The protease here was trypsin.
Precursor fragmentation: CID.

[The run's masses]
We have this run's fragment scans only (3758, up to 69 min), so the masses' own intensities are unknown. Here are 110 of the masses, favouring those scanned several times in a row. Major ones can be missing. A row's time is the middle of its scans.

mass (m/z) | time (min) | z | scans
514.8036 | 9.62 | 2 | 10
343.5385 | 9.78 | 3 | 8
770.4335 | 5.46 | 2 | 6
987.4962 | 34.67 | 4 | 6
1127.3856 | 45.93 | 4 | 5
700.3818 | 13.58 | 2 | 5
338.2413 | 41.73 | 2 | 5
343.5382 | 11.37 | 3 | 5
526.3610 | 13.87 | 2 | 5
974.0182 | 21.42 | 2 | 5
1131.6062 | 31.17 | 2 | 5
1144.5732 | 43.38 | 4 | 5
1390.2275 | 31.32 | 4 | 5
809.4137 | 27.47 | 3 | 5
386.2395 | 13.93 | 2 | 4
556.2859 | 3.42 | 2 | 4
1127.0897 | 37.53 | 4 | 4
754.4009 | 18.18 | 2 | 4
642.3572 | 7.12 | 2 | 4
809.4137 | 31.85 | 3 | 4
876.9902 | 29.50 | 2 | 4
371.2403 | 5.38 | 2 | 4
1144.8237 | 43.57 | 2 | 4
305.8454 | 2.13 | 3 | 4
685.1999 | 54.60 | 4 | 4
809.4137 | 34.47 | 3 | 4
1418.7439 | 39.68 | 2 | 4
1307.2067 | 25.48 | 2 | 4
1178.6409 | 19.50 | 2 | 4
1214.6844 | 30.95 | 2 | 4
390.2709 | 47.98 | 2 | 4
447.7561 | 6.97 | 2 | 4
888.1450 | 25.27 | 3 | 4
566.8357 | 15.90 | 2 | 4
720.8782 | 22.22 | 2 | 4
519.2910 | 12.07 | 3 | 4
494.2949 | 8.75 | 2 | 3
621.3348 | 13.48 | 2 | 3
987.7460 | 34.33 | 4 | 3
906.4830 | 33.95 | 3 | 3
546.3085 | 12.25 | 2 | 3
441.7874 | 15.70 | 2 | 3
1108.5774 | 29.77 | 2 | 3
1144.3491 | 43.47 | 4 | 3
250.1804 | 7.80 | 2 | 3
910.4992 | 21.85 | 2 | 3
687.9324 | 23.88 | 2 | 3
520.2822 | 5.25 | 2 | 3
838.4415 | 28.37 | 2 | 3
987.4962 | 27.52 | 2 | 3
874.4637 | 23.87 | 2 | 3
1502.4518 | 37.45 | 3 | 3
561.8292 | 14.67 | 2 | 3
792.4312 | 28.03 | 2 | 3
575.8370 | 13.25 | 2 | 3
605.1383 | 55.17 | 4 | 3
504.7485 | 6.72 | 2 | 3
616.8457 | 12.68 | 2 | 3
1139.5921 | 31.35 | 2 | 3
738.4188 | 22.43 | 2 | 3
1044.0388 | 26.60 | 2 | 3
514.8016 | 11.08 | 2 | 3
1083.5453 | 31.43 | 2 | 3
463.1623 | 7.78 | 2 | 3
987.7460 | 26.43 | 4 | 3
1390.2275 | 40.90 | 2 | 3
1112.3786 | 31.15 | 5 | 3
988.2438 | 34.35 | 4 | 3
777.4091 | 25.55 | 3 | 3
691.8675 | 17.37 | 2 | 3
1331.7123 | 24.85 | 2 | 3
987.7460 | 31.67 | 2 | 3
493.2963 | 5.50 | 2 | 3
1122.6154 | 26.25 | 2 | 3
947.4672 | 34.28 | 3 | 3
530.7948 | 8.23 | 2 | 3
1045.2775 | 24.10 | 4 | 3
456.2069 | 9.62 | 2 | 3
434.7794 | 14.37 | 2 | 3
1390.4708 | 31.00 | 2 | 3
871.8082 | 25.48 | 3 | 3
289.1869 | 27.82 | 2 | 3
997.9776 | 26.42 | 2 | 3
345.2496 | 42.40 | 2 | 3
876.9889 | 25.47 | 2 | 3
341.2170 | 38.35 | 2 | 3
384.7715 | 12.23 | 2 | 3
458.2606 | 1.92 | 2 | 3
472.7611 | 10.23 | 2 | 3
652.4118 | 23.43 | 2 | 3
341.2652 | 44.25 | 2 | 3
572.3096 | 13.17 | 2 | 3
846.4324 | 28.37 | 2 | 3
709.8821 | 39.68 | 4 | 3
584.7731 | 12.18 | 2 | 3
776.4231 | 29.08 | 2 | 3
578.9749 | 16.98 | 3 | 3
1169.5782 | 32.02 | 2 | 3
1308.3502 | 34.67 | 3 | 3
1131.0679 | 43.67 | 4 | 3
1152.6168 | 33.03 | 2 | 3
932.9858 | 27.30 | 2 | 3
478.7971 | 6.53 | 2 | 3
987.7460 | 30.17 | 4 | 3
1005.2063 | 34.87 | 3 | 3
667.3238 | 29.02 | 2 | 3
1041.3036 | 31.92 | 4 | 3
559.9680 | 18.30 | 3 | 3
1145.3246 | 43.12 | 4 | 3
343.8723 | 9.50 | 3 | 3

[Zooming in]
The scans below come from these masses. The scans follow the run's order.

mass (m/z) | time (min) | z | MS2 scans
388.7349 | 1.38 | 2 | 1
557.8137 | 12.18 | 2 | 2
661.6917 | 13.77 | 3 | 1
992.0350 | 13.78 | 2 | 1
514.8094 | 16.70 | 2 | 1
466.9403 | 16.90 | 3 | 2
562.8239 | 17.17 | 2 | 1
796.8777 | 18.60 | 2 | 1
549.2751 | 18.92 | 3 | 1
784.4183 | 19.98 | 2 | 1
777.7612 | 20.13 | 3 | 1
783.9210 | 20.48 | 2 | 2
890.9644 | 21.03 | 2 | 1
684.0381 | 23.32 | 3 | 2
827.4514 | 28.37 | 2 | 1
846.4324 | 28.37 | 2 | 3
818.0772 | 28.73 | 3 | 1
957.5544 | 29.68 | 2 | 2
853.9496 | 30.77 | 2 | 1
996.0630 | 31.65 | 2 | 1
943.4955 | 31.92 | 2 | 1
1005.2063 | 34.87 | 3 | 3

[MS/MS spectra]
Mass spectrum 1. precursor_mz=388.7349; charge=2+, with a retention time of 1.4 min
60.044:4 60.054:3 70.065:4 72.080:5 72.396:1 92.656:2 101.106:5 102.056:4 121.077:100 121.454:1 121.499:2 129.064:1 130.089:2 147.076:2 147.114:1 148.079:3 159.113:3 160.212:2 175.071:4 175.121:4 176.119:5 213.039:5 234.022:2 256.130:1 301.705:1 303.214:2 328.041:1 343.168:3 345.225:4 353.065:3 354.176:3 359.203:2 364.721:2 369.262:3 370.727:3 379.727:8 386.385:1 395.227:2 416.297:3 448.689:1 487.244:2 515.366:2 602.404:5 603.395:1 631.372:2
Rank 1: SSSVLRK
How sure: 99%
Also possible: nothing close
Peak assignments:
* 147.11 = y1
* 303.21 = y2
* 416.30 = y3
* 515.37 = y4
* 602.40 = y5
* 301.71 = y5++
* 345.23 = y6++
* 175.07 = b2
* 343.17 = b4-H2O
* 60.04 = a1
* 147.08 = a2
* 379.73 = p-H2O++
* 72.08 = V immonium

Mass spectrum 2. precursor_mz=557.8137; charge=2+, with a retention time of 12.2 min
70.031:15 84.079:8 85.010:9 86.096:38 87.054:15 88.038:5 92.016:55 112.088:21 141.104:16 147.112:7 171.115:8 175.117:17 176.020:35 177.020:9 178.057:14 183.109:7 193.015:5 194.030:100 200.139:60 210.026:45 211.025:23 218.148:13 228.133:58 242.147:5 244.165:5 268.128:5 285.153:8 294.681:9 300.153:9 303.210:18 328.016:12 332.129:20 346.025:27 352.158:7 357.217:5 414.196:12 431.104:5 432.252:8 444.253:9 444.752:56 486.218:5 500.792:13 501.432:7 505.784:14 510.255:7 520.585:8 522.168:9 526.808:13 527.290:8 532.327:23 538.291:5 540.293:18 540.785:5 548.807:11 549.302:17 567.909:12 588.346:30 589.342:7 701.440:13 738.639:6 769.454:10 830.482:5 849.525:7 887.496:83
Rank 1: NIGELGVEKR
How sure: 99%
Also possible: nothing close
Peak assignments:
* 175.12 = y1
* 303.21 = y2
* 432.25 = y3
* 588.35 = y5
* 294.68 = y5++
* 701.44 = y6
* 830.48 = y7
* 887.50 = y8
* 444.25 = y8++
* 500.79 = y9++
* 228.13 = b2
* 285.15 = b3
* 414.20 = b4
* 527.29 = b5
* 268.13 = b3-NH3
* 510.26 = b5-NH3
* 87.05 = a1
* 200.14 = a2
* 548.81 = p-H2O++
* 549.30 = p-NH3++
* 300.15 = IGE internal
* 86.10 = L/I immonium

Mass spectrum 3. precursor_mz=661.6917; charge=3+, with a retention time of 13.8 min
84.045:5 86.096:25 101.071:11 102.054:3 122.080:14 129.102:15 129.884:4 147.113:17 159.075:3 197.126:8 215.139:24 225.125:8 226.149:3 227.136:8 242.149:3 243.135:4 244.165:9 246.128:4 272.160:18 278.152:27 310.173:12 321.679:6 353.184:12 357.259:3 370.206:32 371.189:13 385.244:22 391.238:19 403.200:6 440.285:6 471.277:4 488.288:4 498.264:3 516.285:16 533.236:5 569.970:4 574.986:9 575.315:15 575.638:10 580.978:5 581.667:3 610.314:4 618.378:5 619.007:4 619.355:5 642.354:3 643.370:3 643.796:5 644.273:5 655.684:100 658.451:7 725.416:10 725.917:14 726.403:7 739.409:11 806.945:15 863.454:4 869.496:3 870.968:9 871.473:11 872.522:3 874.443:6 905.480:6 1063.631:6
Rank 1: EIQYGSNKPVKPPLQER
How sure: 90%
Also possible: nothing close
Peak assignments:
* 642.35 = y5
* 321.68 = y5++
* 739.41 = y6
* 370.21 = y6++
* 1063.63 = y9
* 725.42 = y13++
* 806.95 = y14++
* 870.97 = y15++
* 580.98 = y15+++
* 243.14 = b2
* 371.19 = b3
* 225.13 = b2-H2O
* 353.18 = b3-H2O
* 102.05 = a1
* 215.14 = a2
* 655.68 = p-H2O+++
* 197.13 = PV internal
* 242.15 = IQ internal
* 84.05 = E-H2O immonium
* 86.10 = L/I immonium
* 101.07 = Q immonium
* 725.92 = y13++ 13C
* 871.47 = y15++ 13C

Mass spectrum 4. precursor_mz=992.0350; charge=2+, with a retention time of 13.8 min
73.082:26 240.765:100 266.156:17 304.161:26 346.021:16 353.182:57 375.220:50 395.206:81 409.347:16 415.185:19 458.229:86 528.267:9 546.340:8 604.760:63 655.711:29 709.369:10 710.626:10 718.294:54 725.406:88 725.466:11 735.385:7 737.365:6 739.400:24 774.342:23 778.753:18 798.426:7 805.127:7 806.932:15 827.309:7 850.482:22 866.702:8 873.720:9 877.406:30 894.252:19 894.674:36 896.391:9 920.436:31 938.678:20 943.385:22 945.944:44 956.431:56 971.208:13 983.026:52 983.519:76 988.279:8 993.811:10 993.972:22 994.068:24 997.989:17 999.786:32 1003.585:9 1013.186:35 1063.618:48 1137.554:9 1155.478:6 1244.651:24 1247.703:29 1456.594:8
Same neutral mass as scan 3, in a different charge state and at about the same time. Recurring here: that scan's y6, y9, y13++ and y14++.
Rank 1: EIQYGSNKPVKPPLQER
How sure: 90%
Also possible: nothing close
Peak assignments:
* 304.16 = y2
* 739.40 = y6
* 1063.62 = y9
* 725.41 = y13++
* 806.93 = y14++
* 920.44 = b8
* 1244.65 = b11
* 415.19 = y3-NH3
* 528.27 = y4-NH3
* 850.48 = y7-NH3
* 798.43 = y14-NH3++
* 353.18 = b3-H2O
* 774.34 = b7-H2O
* 983.03 = p-H2O++
* 983.52 = p-NH3++

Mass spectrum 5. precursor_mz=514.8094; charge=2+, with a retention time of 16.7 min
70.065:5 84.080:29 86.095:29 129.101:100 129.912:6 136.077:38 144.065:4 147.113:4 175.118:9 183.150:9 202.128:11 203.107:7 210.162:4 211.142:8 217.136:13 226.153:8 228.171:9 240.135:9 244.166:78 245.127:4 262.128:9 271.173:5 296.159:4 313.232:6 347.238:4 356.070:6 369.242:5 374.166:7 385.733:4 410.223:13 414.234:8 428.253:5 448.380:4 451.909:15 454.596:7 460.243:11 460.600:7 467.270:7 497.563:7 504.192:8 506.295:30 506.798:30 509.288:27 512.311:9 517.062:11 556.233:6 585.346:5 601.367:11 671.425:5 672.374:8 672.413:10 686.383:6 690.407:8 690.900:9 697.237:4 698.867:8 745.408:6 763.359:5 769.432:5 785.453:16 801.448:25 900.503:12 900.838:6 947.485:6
Rank 1: KVEAPFIPK
How sure: 99%
Also possible: nothing close
Peak assignments:
* 147.11 = y1
* 244.17 = y2
* 601.37 = y5
* 672.41 = y6
* 801.45 = y7
* 900.50 = y8
* 228.17 = b2
* 428.25 = b4
* 672.37 = b6
* 785.45 = b7
* 129.10 = y1-H2O
* 226.15 = y2-H2O
* 210.16 = b2-H2O
* 211.14 = b2-NH3
* 506.30 = p-NH3++
* 70.07 = P immonium
* 84.08 = K-NH3 immonium
* 86.10 = L/I immonium
* 506.80 = p-NH3++ 13C

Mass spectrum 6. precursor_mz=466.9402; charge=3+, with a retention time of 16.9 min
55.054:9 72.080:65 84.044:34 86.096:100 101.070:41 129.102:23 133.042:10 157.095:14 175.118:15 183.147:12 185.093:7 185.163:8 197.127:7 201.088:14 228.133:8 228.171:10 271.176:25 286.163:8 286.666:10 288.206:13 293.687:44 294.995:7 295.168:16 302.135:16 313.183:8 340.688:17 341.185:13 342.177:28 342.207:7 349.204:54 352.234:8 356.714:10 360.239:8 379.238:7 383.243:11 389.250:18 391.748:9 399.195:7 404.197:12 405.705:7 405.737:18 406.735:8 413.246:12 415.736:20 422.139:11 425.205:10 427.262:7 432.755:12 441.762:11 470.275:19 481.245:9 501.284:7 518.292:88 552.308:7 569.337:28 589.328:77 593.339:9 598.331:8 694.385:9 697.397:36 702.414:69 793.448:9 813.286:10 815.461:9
Rank 1: VKNAGVQLAETLR
How sure: 99%
Also possible: nothing close
Peak assignments:
* 175.12 = y1
* 288.21 = y2
* 389.25 = y3
* 518.29 = y4
* 589.33 = y5
* 295.17 = y5++
* 702.41 = y6
* 415.74 = y7++
* 228.17 = b2
* 413.25 = b4
* 470.28 = b5
* 569.34 = b6
* 697.40 = b7
* 349.20 = b7++
* 271.18 = y2-NH3
* 286.16 = y5-H2O++
* 406.74 = y7-H2O++
* 552.31 = b6-NH3
* 340.69 = b7-NH3++
* 793.45 = b8-NH3
* 432.76 = b9-NH3++
* 129.10 = GV-CO internal
* 157.10 = GV internal
* 201.09 = AE internal
* 228.13 = VQ internal
* 302.14 = AET internal
* 342.18 = NAGV internal
* 72.08 = V immonium
* 84.04 = E-H2O immonium
* 86.10 = L/I immonium
* 101.07 = Q immonium

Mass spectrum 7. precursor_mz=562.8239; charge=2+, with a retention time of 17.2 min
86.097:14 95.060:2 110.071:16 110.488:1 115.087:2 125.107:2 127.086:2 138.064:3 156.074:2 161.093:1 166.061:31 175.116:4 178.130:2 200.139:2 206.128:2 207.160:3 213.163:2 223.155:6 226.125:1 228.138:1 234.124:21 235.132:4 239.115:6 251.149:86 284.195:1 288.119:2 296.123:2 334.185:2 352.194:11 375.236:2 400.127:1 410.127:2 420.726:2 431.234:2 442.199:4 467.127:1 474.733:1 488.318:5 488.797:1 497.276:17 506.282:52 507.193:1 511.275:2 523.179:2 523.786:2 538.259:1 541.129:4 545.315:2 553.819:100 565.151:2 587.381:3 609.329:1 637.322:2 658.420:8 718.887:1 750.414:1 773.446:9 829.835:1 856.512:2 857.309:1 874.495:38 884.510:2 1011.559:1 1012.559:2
Rank 1: IHTDAVLSLR
How sure: 99%
Also possible: nothing close
Peak assignments:
* 175.12 = y1
* 375.24 = y3
* 488.32 = y4
* 587.38 = y5
* 658.42 = y6
* 773.45 = y7
* 874.50 = y8
* 1011.56 = y9
* 506.28 = y9++
* 251.15 = b2
* 352.19 = b3
* 538.26 = b5
* 637.32 = b6
* 750.41 = b7
* 497.28 = y9-H2O++
* 334.19 = b3-H2O
* 223.16 = a2
* 609.33 = a6
* 553.82 = p-H2O++
* 239.12 = HT internal
* 284.20 = AVL internal
* 288.12 = TDA internal
* 86.10 = L/I immonium
* 110.07 = H immonium
* 1012.56 = y9 13C

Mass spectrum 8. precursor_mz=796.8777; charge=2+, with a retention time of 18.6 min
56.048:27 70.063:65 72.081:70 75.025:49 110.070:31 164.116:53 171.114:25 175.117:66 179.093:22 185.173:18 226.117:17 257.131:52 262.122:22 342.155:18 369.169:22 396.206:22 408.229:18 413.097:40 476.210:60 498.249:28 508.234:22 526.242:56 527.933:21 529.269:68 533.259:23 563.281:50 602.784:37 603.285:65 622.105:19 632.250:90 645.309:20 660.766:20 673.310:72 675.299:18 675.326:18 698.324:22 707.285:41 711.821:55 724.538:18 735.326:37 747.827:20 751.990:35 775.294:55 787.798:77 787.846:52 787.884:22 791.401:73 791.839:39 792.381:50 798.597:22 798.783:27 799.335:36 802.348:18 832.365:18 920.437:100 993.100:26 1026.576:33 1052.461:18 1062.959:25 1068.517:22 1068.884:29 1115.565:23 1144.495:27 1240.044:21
Rank 1: VAMSHFEPNEYIR
How sure: 99%
Also possible: nothing close
Peak assignments:
* 175.12 = y1
* 791.40 = y6
* 396.21 = y6++
* 920.44 = y7
* 602.78 = y9++
* 711.82 = y11++
* 171.11 = b2
* 526.24 = b5
* 673.31 = b6
* 802.35 = b7
* 563.28 = y4-NH3
* 508.23 = b5-H2O
* 498.25 = a5
* 645.31 = a6
* 787.88 = p-H2O++
* 70.06 = P immonium
* 72.08 = V immonium
* 110.07 = H immonium

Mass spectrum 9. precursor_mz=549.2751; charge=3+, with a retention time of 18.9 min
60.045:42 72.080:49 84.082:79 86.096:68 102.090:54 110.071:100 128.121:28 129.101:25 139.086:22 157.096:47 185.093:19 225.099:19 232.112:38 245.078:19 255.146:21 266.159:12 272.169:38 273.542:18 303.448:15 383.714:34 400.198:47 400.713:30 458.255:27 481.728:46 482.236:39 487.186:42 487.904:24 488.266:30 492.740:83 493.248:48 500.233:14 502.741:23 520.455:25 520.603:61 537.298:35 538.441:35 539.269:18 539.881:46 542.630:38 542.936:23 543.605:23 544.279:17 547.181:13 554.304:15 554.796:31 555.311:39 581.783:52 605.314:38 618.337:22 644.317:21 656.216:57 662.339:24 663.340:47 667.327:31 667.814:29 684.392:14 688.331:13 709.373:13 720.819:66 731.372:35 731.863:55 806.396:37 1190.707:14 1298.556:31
Rank 1: SPKLEEYHGFWPR
How sure: 99%
Also possible: nothing close
Peak assignments:
* 272.17 = y2
* 458.26 = y3
* 605.31 = y4
* 662.34 = y5
* 400.20 = y6++
* 481.73 = y7++
* 667.33 = y10++
* 731.37 = y11++
* 185.09 = b2
* 157.10 = b3++
* 555.31 = b5
* 492.74 = b8++
* 255.15 = y2-NH3
* 537.30 = b5-H2O
* 60.05 = a1
* 543.61 = p-NH3+++
* 84.08 = K-NH3 immonium
* 86.10 = L/I immonium
* 110.07 = H immonium

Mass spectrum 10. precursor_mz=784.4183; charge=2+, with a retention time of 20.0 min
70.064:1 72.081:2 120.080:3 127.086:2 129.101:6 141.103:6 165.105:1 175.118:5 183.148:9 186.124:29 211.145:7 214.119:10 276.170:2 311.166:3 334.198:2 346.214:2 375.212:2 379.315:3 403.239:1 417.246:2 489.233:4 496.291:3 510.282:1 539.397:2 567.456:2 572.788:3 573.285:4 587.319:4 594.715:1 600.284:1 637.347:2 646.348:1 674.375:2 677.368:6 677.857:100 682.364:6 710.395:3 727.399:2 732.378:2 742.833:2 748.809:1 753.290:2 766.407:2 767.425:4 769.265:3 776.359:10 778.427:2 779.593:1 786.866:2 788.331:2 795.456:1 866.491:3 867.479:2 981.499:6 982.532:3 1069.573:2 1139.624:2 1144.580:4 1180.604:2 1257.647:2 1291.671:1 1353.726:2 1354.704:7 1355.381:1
Rank 1: NVPLYN(deam)AIGEHALR
How sure: 98%
Also possible: nothing close
Peak assignments:
* 175.12 = y1
* 496.29 = y4
* 682.36 = y6
* 795.46 = y7
* 866.49 = y8
* 981.50 = y9
* 1144.58 = y10
* 572.79 = y10++
* 1257.65 = y11
* 1354.70 = y12
* 677.86 = y12++
* 727.40 = y13++
* 214.12 = b2
* 311.17 = b3
* 587.32 = b5
* 778.43 = y7-NH3
* 186.12 = a2
* 183.15 = PL-CO internal
* 211.15 = PL internal
* 489.23 = PLYN(deam) internal
* 70.06 = P immonium
* 72.08 = V immonium
* 573.29 = y10++ 13C

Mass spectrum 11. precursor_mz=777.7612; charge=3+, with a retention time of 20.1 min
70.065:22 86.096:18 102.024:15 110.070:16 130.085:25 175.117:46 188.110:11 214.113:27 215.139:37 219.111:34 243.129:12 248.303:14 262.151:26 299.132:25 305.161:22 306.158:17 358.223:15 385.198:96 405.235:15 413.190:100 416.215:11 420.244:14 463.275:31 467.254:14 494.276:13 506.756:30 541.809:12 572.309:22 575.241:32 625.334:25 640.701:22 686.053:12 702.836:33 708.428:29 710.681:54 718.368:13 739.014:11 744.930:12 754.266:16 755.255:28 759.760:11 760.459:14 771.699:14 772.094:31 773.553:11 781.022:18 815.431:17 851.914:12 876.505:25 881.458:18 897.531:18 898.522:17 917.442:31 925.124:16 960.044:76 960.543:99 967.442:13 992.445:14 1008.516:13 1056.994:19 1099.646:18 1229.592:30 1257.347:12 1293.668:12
Rank 1: FAGHPAAQVKLEWPKVPSNVR
How sure: 90%
Also possible: nothing close
Peak assignments:
* 175.12 = y1
* 572.31 = y5
* 541.81 = y9++
* 960.04 = y17++
* 219.11 = b2
* 413.19 = b4
* 625.33 = b12++
* 718.37 = b13++
* 385.20 = a4
* 299.13 = PSN internal
* 467.25 = PAAQV internal
* 70.07 = P immonium
* 86.10 = L/I immonium
* 110.07 = H immonium
* 960.54 = y17++ 13C

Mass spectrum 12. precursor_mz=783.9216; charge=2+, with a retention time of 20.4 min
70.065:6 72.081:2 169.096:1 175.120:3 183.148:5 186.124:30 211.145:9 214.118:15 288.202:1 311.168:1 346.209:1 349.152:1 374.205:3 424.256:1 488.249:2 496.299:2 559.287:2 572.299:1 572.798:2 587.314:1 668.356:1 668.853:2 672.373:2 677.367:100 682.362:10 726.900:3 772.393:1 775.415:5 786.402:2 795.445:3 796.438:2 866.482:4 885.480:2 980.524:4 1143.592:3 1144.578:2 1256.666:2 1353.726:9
Compared with scan 10, the neutral mass is about 0.99 Da lighter. The peaks in common include scan 10's b2, b3, b5, y1, y4, y6, y7 and y8. Shifted by that mass, divided by the ion's charge: scan 10's y9 to 980.52, y10 to 1143.59, y10++ to 572.30, y11 to 1256.67, y12 to 1353.73.
Rank 1: NVPLYNAIGEHALR
How sure: 99%
Also possible: nothing close
Peak assignments:
* 175.12 = y1
* 288.20 = y2
* 496.30 = y4
* 682.36 = y6
* 795.45 = y7
* 866.48 = y8
* 980.52 = y9
* 1143.59 = y10
* 572.30 = y10++
* 1256.67 = y11
* 1353.73 = y12
* 677.37 = y12++
* 726.90 = y13++
* 214.12 = b2
* 311.17 = b3
* 424.26 = b4
* 587.31 = b5
* 772.39 = b7
* 885.48 = b8
* 668.36 = y12-H2O++
* 668.85 = y12-NH3++
* 186.12 = a2
* 775.42 = p-NH3++
* 183.15 = PL-CO internal
* 211.15 = PL internal
* 349.15 = YNA internal
* 374.21 = PLY internal
* 488.25 = PLYN internal
* 559.29 = PLYNA internal
* 672.37 = PLYNAI internal
* 70.07 = P immonium
* 72.08 = V immonium

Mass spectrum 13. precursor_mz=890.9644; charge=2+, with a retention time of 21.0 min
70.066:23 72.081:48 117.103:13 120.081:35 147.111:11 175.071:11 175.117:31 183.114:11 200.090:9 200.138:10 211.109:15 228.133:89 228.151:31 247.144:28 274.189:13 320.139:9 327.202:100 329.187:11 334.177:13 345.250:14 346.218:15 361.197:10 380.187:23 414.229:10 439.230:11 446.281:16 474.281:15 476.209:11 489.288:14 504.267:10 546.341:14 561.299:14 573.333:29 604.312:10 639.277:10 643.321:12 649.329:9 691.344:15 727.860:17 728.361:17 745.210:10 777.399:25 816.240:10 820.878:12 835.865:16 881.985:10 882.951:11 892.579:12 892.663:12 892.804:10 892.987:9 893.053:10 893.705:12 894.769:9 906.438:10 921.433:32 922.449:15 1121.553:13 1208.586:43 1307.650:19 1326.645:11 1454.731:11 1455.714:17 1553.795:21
Rank 1: VQVFVSSITESDRWK
How sure: 99%
Also possible: nothing close
Peak assignments:
* 147.11 = y1
* 489.29 = y3
* 604.31 = y4
* 691.34 = y5
* 921.43 = y7
* 1121.55 = y9
* 1208.59 = y10
* 1307.65 = y11
* 1454.73 = y12
* 727.86 = y12++
* 1553.80 = y13
* 777.40 = y13++
* 228.13 = b2
* 327.20 = b3
* 573.33 = b5
* 211.11 = b2-NH3
* 200.14 = a2
* 175.07 = SS internal
* 247.14 = VF internal
* 72.08 = V immonium
* 120.08 = F immonium
* 728.36 = y12++ 13C

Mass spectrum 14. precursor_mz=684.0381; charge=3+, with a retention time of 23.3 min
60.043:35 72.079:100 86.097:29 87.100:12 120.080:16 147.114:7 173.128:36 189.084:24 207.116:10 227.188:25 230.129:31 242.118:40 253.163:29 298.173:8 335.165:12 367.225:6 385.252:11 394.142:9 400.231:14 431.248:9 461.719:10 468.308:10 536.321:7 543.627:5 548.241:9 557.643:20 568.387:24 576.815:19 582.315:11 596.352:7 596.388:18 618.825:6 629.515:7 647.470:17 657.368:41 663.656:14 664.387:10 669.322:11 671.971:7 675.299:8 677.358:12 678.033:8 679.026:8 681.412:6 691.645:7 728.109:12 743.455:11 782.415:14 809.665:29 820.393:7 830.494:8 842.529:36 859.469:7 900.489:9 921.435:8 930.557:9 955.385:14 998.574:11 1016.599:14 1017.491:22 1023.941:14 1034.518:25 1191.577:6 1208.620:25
Compared with scan 13, this peptide measures about 269.18 Da heavier. Recurring here: scan 13's y1 and y7. Moved by the same mass: that scan's b3 to 596.39 (b5 here), b5 to 842.53 (b7 here).
Rank 1: LRVQVFVSSITESDRWK
How sure: 99%
Also possible: nothing close
Peak assignments:
* 147.11 = y1
* 820.39 = y6
* 921.44 = y7
* 1034.52 = y8
* 596.39 = b5
* 743.46 = b6
* 842.53 = b7
* 1016.60 = b9
* 859.47 = b15++
* 1017.49 = y8-NH3
* 1191.58 = y10-NH3
* 253.16 = b2-NH3
* 998.57 = b9-H2O
* 678.03 = p-H2O+++
* 60.04 = S immonium
* 72.08 = V immonium
* 86.10 = L/I immonium
* 120.08 = F immonium

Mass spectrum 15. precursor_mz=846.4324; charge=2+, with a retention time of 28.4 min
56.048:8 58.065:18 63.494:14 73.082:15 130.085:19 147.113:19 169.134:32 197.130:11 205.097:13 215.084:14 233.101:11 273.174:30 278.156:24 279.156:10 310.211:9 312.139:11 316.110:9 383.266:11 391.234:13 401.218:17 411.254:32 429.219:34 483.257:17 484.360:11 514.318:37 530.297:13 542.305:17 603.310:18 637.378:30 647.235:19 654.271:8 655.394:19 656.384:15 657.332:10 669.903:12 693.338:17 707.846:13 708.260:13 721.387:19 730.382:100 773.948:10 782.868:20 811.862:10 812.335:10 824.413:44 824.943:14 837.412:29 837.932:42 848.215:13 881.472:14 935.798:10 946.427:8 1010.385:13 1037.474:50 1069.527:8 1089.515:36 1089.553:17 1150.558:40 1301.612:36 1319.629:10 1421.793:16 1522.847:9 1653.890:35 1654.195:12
Rank 1: MTPVLLPEAVPDIMK with a potassium ion in place of a proton (+37.956 Da) (unlocalised)
How sure: 90%
Also possible: nothing close
Peak assignments:
* 147.11 = y1
* 278.16 = y2
* 391.23 = y3
* 603.31 = y5
* 1037.47 = y9
* 1150.56 = y10
* 730.38 = y13++
* 429.22 = b4
* 542.31 = b5
* 655.39 = b6
* 1089.55 = b10
* 1301.61 = b12
* 130.09 = y1-NH3
* 721.39 = y13-H2O++
* 215.08 = b2-H2O
* 312.14 = b3-H2O
* 637.38 = b6-H2O
* 205.10 = a2
* 837.41 = p-H2O++
* 837.93 = p-NH3++
* 169.13 = PV-CO internal
* 197.13 = PV internal
* 310.21 = PVL internal

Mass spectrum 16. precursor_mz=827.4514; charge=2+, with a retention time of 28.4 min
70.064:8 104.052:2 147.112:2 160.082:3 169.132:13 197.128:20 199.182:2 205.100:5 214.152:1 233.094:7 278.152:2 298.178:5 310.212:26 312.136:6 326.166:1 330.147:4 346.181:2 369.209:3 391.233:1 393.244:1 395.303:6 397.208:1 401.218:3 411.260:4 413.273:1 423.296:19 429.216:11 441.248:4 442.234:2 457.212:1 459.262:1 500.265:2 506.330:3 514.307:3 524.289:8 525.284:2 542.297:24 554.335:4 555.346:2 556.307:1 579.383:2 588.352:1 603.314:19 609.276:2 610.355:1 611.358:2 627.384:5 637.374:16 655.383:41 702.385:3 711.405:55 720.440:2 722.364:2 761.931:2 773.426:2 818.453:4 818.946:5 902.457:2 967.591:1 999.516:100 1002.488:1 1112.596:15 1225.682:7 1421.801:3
Compared with scan 15, this peptide measures about 37.96 Da lighter. Recurring here: that scan's b4, b5, b6, y1, y2, y3 and y5. Shifted by that mass, divided by the ion's charge: that scan's y9 to 999.52, y10 to 1112.60, y13++ to 711.41.
Rank 1: MTPVLLPEAVPDIMK
How sure: 99%
Also possible: nothing close
Peak assignments:
* 147.11 = y1
* 278.15 = y2
* 391.23 = y3
* 603.31 = y5
* 702.39 = y6
* 773.43 = y7
* 902.46 = y8
* 999.52 = y9
* 500.27 = y9++
* 1112.60 = y10
* 1225.68 = y11
* 1421.80 = y13
* 711.41 = y13++
* 761.93 = y14++
* 233.09 = b2
* 330.15 = b3
* 429.22 = b4
* 542.30 = b5
* 655.38 = b6
* 312.14 = b3-H2O
* 524.29 = b5-H2O
* 637.37 = b6-H2O
* 205.10 = a2
* 401.22 = a4
* 514.31 = a5
* 627.38 = a6
* 818.45 = p-H2O++
* 169.13 = PV-CO internal
* 197.13 = PV internal
* 310.21 = PVL internal
* 397.21 = PEAV internal
* 411.26 = TPVL internal
* 423.30 = PVLL internal
* 457.21 = PDIM internal
* 70.06 = P immonium
* 104.05 = M immonium

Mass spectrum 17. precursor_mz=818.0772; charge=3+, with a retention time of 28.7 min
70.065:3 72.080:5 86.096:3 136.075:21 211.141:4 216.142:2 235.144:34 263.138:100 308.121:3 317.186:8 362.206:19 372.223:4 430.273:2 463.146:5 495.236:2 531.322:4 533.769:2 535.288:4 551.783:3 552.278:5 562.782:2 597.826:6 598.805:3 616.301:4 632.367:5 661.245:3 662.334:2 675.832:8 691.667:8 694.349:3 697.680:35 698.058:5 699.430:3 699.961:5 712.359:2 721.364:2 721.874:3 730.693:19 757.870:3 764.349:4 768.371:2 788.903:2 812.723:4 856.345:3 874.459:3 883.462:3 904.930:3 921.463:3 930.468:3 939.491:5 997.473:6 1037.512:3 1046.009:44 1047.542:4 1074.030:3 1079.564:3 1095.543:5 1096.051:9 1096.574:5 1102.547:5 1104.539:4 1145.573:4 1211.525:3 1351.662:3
Rank 1: no confident match

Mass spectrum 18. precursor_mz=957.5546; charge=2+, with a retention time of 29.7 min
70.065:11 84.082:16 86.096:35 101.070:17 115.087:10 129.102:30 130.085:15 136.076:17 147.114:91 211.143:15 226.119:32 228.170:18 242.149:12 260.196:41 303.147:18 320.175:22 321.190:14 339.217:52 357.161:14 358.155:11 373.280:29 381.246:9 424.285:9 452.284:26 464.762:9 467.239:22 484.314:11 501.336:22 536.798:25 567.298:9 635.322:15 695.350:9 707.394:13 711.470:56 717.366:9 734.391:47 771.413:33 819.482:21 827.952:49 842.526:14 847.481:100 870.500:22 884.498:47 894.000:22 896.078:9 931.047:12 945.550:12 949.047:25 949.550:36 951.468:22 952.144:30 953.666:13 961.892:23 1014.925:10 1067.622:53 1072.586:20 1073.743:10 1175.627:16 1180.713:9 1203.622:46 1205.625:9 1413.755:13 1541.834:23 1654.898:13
Rank 1: YRFPAVLPQMPLQLIK
How sure: 99%
Also possible: nothing close
Peak assignments:
* 147.11 = y1
* 260.20 = y2
* 373.28 = y3
* 501.34 = y4
* 711.47 = y6
* 842.53 = y7
* 1067.62 = y9
* 1180.71 = y10
* 320.18 = b2
* 467.24 = b3
* 635.32 = b5
* 734.39 = b6
* 847.48 = b7
* 1072.59 = b9
* 536.80 = b9++
* 1203.62 = b10
* 1413.76 = b12
* 707.39 = b12++
* 1541.83 = b13
* 771.41 = b13++
* 1654.90 = b14
* 827.95 = b14++
* 884.50 = b15++
* 129.10 = y1-H2O
* 130.09 = y1-NH3
* 484.31 = y4-NH3
* 303.15 = b2-NH3
* 717.37 = b6-NH3
* 819.48 = a7
* 1175.63 = a10
* 949.05 = p-NH3++
* 211.14 = LP internal
* 226.12 = PQ internal
* 242.15 = LQ internal
* 381.25 = PAVL internal
* 452.28 = PLQL internal
* 695.35 = PQMPLQ internal
* 70.07 = P immonium
* 84.08 = K-NH3 immonium
* 86.10 = L/I immonium
* 101.07 = Q immonium
* 136.08 = Y immonium
* 949.55 = p-NH3++ 13C

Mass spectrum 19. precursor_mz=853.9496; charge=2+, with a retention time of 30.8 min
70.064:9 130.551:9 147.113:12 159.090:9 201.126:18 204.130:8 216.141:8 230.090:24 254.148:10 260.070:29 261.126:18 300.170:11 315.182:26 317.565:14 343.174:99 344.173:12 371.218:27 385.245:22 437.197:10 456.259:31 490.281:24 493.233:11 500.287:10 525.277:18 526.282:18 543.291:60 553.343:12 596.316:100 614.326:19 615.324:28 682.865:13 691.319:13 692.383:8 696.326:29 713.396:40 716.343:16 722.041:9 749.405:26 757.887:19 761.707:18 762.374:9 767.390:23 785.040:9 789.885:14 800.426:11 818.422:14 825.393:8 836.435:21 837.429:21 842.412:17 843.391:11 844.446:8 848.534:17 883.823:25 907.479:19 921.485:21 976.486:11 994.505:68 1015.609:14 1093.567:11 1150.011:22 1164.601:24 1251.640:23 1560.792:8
Rank 1: (carb)-WLLSAVSASGTTETLK
How sure: 90%
Also possible: nothing close
Peak assignments:
* 147.11 = y1
* 490.28 = y4
* 692.38 = y6
* 749.41 = y7
* 836.44 = y8
* 907.48 = y9
* 994.51 = y10
* 1093.57 = y11
* 1164.60 = y12
* 1251.64 = y13
* 682.87 = y14++
* 230.09 = b1
* 343.17 = b2
* 456.26 = b3
* 543.29 = b4
* 614.33 = b5
* 713.40 = b6
* 800.43 = b7
* 1560.79 = b15
* 818.42 = y8-H2O
* 976.49 = y10-H2O
* 525.28 = b4-H2O
* 596.32 = b5-H2O
* 315.18 = a2
* 385.25 = LLSA internal
* 159.09 = W immonium

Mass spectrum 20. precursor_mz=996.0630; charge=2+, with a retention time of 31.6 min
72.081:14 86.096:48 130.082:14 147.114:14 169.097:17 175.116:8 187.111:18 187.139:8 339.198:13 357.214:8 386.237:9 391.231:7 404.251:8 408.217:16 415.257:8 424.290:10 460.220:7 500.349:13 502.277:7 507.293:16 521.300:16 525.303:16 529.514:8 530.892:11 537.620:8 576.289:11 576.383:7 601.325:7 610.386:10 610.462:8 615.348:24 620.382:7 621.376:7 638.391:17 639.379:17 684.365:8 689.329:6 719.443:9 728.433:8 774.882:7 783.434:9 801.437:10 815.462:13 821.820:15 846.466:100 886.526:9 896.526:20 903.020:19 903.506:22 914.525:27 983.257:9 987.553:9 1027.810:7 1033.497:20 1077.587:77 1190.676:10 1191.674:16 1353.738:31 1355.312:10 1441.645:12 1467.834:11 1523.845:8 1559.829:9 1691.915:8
Rank 1: VSLPAGIYIPSFGALTGSLK
How sure: 90%
Also possible: nothing close
Peak assignments:
* 147.11 = y1
* 404.25 = y4
* 1077.59 = y11
* 1190.68 = y12
* 1353.74 = y13
* 1523.85 = y15
* 1691.92 = y17
* 846.47 = y17++
* 903.02 = y18++
* 187.11 = b2
* 525.30 = b6
* 638.39 = b7
* 801.44 = b8
* 914.53 = b9
* 386.24 = y4-H2O
* 728.43 = y8-H2O
* 169.10 = b2-H2O
* 507.29 = b6-H2O
* 620.38 = b7-H2O
* 783.43 = b8-H2O
* 896.53 = b9-H2O
* 987.55 = p-NH3++
* 460.22 = PSFGA internal
* 615.35 = PAGIYI internal
* 72.08 = V immonium
* 86.10 = L/I immonium

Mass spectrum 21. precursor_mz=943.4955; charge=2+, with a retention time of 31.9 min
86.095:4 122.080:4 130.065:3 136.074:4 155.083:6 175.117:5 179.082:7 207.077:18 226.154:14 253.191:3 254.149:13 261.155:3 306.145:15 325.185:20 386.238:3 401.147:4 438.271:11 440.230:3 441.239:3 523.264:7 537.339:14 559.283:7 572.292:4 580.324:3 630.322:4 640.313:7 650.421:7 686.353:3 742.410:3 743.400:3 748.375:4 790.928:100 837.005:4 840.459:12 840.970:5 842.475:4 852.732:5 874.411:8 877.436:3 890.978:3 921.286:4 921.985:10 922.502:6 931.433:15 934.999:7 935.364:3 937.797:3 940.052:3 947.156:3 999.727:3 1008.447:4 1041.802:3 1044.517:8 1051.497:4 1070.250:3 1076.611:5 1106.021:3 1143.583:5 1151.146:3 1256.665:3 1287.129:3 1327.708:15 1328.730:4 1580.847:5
Rank 1: (carb)-YVPGVALVLGFSEAHQR
How sure: 90%
Also possible: nothing close
Peak assignments:
* 175.12 = y1
* 440.23 = y3
* 640.31 = y5
* 874.41 = y7
* 931.43 = y8
* 1044.52 = y9
* 1143.58 = y10
* 572.29 = y10++
* 1256.67 = y11
* 1327.71 = y12
* 742.41 = y14++
* 1580.85 = y15
* 790.93 = y15++
* 840.46 = y16++
* 207.08 = b1
* 306.15 = b2
* 559.28 = b5
* 630.32 = b6
* 743.40 = b7
* 842.48 = b8
* 179.08 = a1
* 254.15 = VPG internal
* 325.19 = PGVA internal
* 438.27 = PGVAL internal
* 537.34 = PGVALV internal
* 86.10 = L/I immonium
* 136.07 = Y immonium

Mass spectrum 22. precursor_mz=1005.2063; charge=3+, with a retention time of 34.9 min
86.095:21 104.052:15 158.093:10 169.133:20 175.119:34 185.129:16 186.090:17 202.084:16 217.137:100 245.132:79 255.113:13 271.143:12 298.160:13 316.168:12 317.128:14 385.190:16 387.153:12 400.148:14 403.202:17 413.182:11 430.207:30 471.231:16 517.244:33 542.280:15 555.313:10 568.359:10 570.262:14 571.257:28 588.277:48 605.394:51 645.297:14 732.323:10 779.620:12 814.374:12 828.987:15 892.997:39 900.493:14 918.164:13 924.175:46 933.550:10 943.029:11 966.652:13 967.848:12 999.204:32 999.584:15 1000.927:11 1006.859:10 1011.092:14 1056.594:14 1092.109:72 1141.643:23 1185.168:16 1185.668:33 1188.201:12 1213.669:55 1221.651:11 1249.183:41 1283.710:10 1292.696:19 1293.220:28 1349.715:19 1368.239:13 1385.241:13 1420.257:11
Rank 1: LMANSAGSVADLVEVGIRVEGLADVIMKR
How sure: 90%
Also possible: nothing close
Peak assignments:
* 175.12 = y1
* 893.00 = y16++
* 1056.59 = y19++
* 1092.11 = y20++
* 1141.64 = y21++
* 1185.17 = y22++
* 1213.67 = y23++
* 1249.18 = y24++
* 1292.70 = y25++
* 1349.72 = y26++
* 1385.24 = y27++
* 245.13 = b2
* 316.17 = b3
* 430.21 = b4
* 517.24 = b5
* 588.28 = b6
* 645.30 = b7
* 732.32 = b8
* 1420.26 = b28++
* 158.09 = y1-NH3
* 933.55 = y17-H2O++
* 1283.71 = y25-H2O++
* 298.16 = b3-H2O
* 413.18 = b4-NH3
* 570.26 = b6-H2O
* 571.26 = b6-NH3
* 814.37 = b9-NH3
* 217.14 = a2
* 999.20 = p-H2O+++
* 185.13 = LA internal
* 317.13 = MAN internal
* 86.10 = L/I immonium
* 104.05 = M immonium
* 1185.67 = y22++ 13C

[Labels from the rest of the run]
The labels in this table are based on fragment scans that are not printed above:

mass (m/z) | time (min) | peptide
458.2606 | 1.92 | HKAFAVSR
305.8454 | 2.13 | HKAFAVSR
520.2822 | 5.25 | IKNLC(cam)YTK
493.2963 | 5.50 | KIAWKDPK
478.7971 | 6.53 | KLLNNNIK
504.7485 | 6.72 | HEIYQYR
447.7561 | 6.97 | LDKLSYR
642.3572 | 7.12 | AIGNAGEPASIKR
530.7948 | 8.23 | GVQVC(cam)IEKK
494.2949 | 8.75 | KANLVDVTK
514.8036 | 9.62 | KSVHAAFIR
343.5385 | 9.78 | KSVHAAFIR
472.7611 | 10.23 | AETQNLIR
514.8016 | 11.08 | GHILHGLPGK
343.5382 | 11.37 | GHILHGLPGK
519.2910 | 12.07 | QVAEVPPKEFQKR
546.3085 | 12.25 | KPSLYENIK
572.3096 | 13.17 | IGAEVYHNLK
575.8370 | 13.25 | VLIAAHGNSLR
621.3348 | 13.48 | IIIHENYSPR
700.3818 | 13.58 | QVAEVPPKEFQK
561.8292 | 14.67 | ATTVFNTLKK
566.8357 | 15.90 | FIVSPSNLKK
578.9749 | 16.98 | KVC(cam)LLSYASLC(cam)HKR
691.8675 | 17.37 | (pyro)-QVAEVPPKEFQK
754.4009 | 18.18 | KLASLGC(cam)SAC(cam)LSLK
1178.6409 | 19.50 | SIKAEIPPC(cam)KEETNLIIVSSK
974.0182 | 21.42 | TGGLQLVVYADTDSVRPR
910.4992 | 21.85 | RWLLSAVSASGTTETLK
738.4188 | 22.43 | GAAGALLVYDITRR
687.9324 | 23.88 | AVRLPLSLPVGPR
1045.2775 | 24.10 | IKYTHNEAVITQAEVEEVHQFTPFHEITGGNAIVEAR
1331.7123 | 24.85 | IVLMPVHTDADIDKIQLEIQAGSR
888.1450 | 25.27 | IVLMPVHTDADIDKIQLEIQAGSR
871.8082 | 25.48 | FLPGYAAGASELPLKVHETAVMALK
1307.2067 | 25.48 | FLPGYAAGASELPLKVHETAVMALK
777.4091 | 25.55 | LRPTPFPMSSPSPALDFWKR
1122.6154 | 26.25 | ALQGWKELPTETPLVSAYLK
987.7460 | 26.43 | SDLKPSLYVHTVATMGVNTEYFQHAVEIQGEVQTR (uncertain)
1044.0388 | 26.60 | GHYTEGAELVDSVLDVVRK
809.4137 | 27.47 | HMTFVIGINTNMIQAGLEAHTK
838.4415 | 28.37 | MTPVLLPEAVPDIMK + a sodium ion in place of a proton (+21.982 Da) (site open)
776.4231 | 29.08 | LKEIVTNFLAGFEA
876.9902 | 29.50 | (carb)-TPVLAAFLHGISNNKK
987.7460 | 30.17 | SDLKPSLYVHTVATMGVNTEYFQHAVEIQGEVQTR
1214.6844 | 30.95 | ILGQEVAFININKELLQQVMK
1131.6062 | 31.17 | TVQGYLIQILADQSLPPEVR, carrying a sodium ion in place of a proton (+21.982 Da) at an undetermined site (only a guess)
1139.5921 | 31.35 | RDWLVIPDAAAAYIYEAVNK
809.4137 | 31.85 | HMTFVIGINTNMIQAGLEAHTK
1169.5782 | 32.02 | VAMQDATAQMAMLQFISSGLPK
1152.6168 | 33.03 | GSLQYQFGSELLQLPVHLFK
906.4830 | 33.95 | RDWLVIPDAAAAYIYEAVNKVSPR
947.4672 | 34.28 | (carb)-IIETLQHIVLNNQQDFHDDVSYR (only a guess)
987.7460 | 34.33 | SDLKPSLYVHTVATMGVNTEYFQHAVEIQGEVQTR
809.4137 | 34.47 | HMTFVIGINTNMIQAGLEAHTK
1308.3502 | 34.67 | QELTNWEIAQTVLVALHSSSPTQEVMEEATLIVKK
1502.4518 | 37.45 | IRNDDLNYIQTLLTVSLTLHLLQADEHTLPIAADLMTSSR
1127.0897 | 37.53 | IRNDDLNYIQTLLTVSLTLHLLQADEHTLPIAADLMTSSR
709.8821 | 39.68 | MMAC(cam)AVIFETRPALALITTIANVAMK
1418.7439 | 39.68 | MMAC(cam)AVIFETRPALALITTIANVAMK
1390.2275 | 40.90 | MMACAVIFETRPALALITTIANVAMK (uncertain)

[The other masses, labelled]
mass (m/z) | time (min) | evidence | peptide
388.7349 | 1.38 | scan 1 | SSSVLRK
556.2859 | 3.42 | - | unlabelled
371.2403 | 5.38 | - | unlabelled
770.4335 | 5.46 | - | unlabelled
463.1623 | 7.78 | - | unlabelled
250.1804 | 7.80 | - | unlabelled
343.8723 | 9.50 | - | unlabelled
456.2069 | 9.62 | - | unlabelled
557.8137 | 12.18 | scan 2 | NIGELGVEKR
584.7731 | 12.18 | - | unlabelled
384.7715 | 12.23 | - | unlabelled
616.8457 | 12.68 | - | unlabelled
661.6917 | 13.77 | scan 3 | EIQYGSNKPVKPPLQER
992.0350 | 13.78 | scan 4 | EIQYGSNKPVKPPLQER
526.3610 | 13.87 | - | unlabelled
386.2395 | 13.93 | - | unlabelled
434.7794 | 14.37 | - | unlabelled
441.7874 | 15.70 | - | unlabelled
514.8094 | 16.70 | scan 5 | KVEAPFIPK
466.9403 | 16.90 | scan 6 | VKNAGVQLAETLR
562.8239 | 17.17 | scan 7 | IHTDAVLSLR
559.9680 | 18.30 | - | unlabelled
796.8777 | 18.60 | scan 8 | VAMSHFEPNEYIR
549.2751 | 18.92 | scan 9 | SPKLEEYHGFWPR
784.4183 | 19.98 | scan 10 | NVPLYN(deam)AIGEHALR
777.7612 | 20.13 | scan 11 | FAGHPAAQVKLEWPKVPSNVR
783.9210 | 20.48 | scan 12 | NVPLYNAIGEHALR
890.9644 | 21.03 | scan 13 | VQVFVSSITESDRWK
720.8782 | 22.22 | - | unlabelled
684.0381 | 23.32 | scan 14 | LRVQVFVSSITESDRWK
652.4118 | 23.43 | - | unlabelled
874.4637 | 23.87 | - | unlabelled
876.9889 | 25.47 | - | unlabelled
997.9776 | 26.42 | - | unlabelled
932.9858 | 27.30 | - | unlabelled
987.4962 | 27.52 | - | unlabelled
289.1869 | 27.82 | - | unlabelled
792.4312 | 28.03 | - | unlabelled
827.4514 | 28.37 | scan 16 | MTPVLLPEAVPDIMK
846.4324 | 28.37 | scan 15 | MTPVLLPEAVPDIMK, carrying a potassium ion in place of a proton (+37.956 Da) at an undetermined site
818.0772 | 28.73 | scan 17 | unlabelled
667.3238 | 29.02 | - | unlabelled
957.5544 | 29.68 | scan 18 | YRFPAVLPQMPLQLIK
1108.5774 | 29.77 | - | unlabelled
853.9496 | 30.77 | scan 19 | (carb)-WLLSAVSASGTTETLK
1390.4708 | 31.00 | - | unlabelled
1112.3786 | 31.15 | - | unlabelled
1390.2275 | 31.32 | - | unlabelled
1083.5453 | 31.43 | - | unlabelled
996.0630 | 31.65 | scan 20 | VSLPAGIYIPSFGALTGSLK
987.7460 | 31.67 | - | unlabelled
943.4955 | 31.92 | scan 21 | (carb)-YVPGVALVLGFSEAHQR
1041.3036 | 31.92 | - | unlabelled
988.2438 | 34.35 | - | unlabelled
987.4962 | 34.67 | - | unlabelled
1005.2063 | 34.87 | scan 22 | LMANSAGSVADLVEVGIRVEGLADVIMKR
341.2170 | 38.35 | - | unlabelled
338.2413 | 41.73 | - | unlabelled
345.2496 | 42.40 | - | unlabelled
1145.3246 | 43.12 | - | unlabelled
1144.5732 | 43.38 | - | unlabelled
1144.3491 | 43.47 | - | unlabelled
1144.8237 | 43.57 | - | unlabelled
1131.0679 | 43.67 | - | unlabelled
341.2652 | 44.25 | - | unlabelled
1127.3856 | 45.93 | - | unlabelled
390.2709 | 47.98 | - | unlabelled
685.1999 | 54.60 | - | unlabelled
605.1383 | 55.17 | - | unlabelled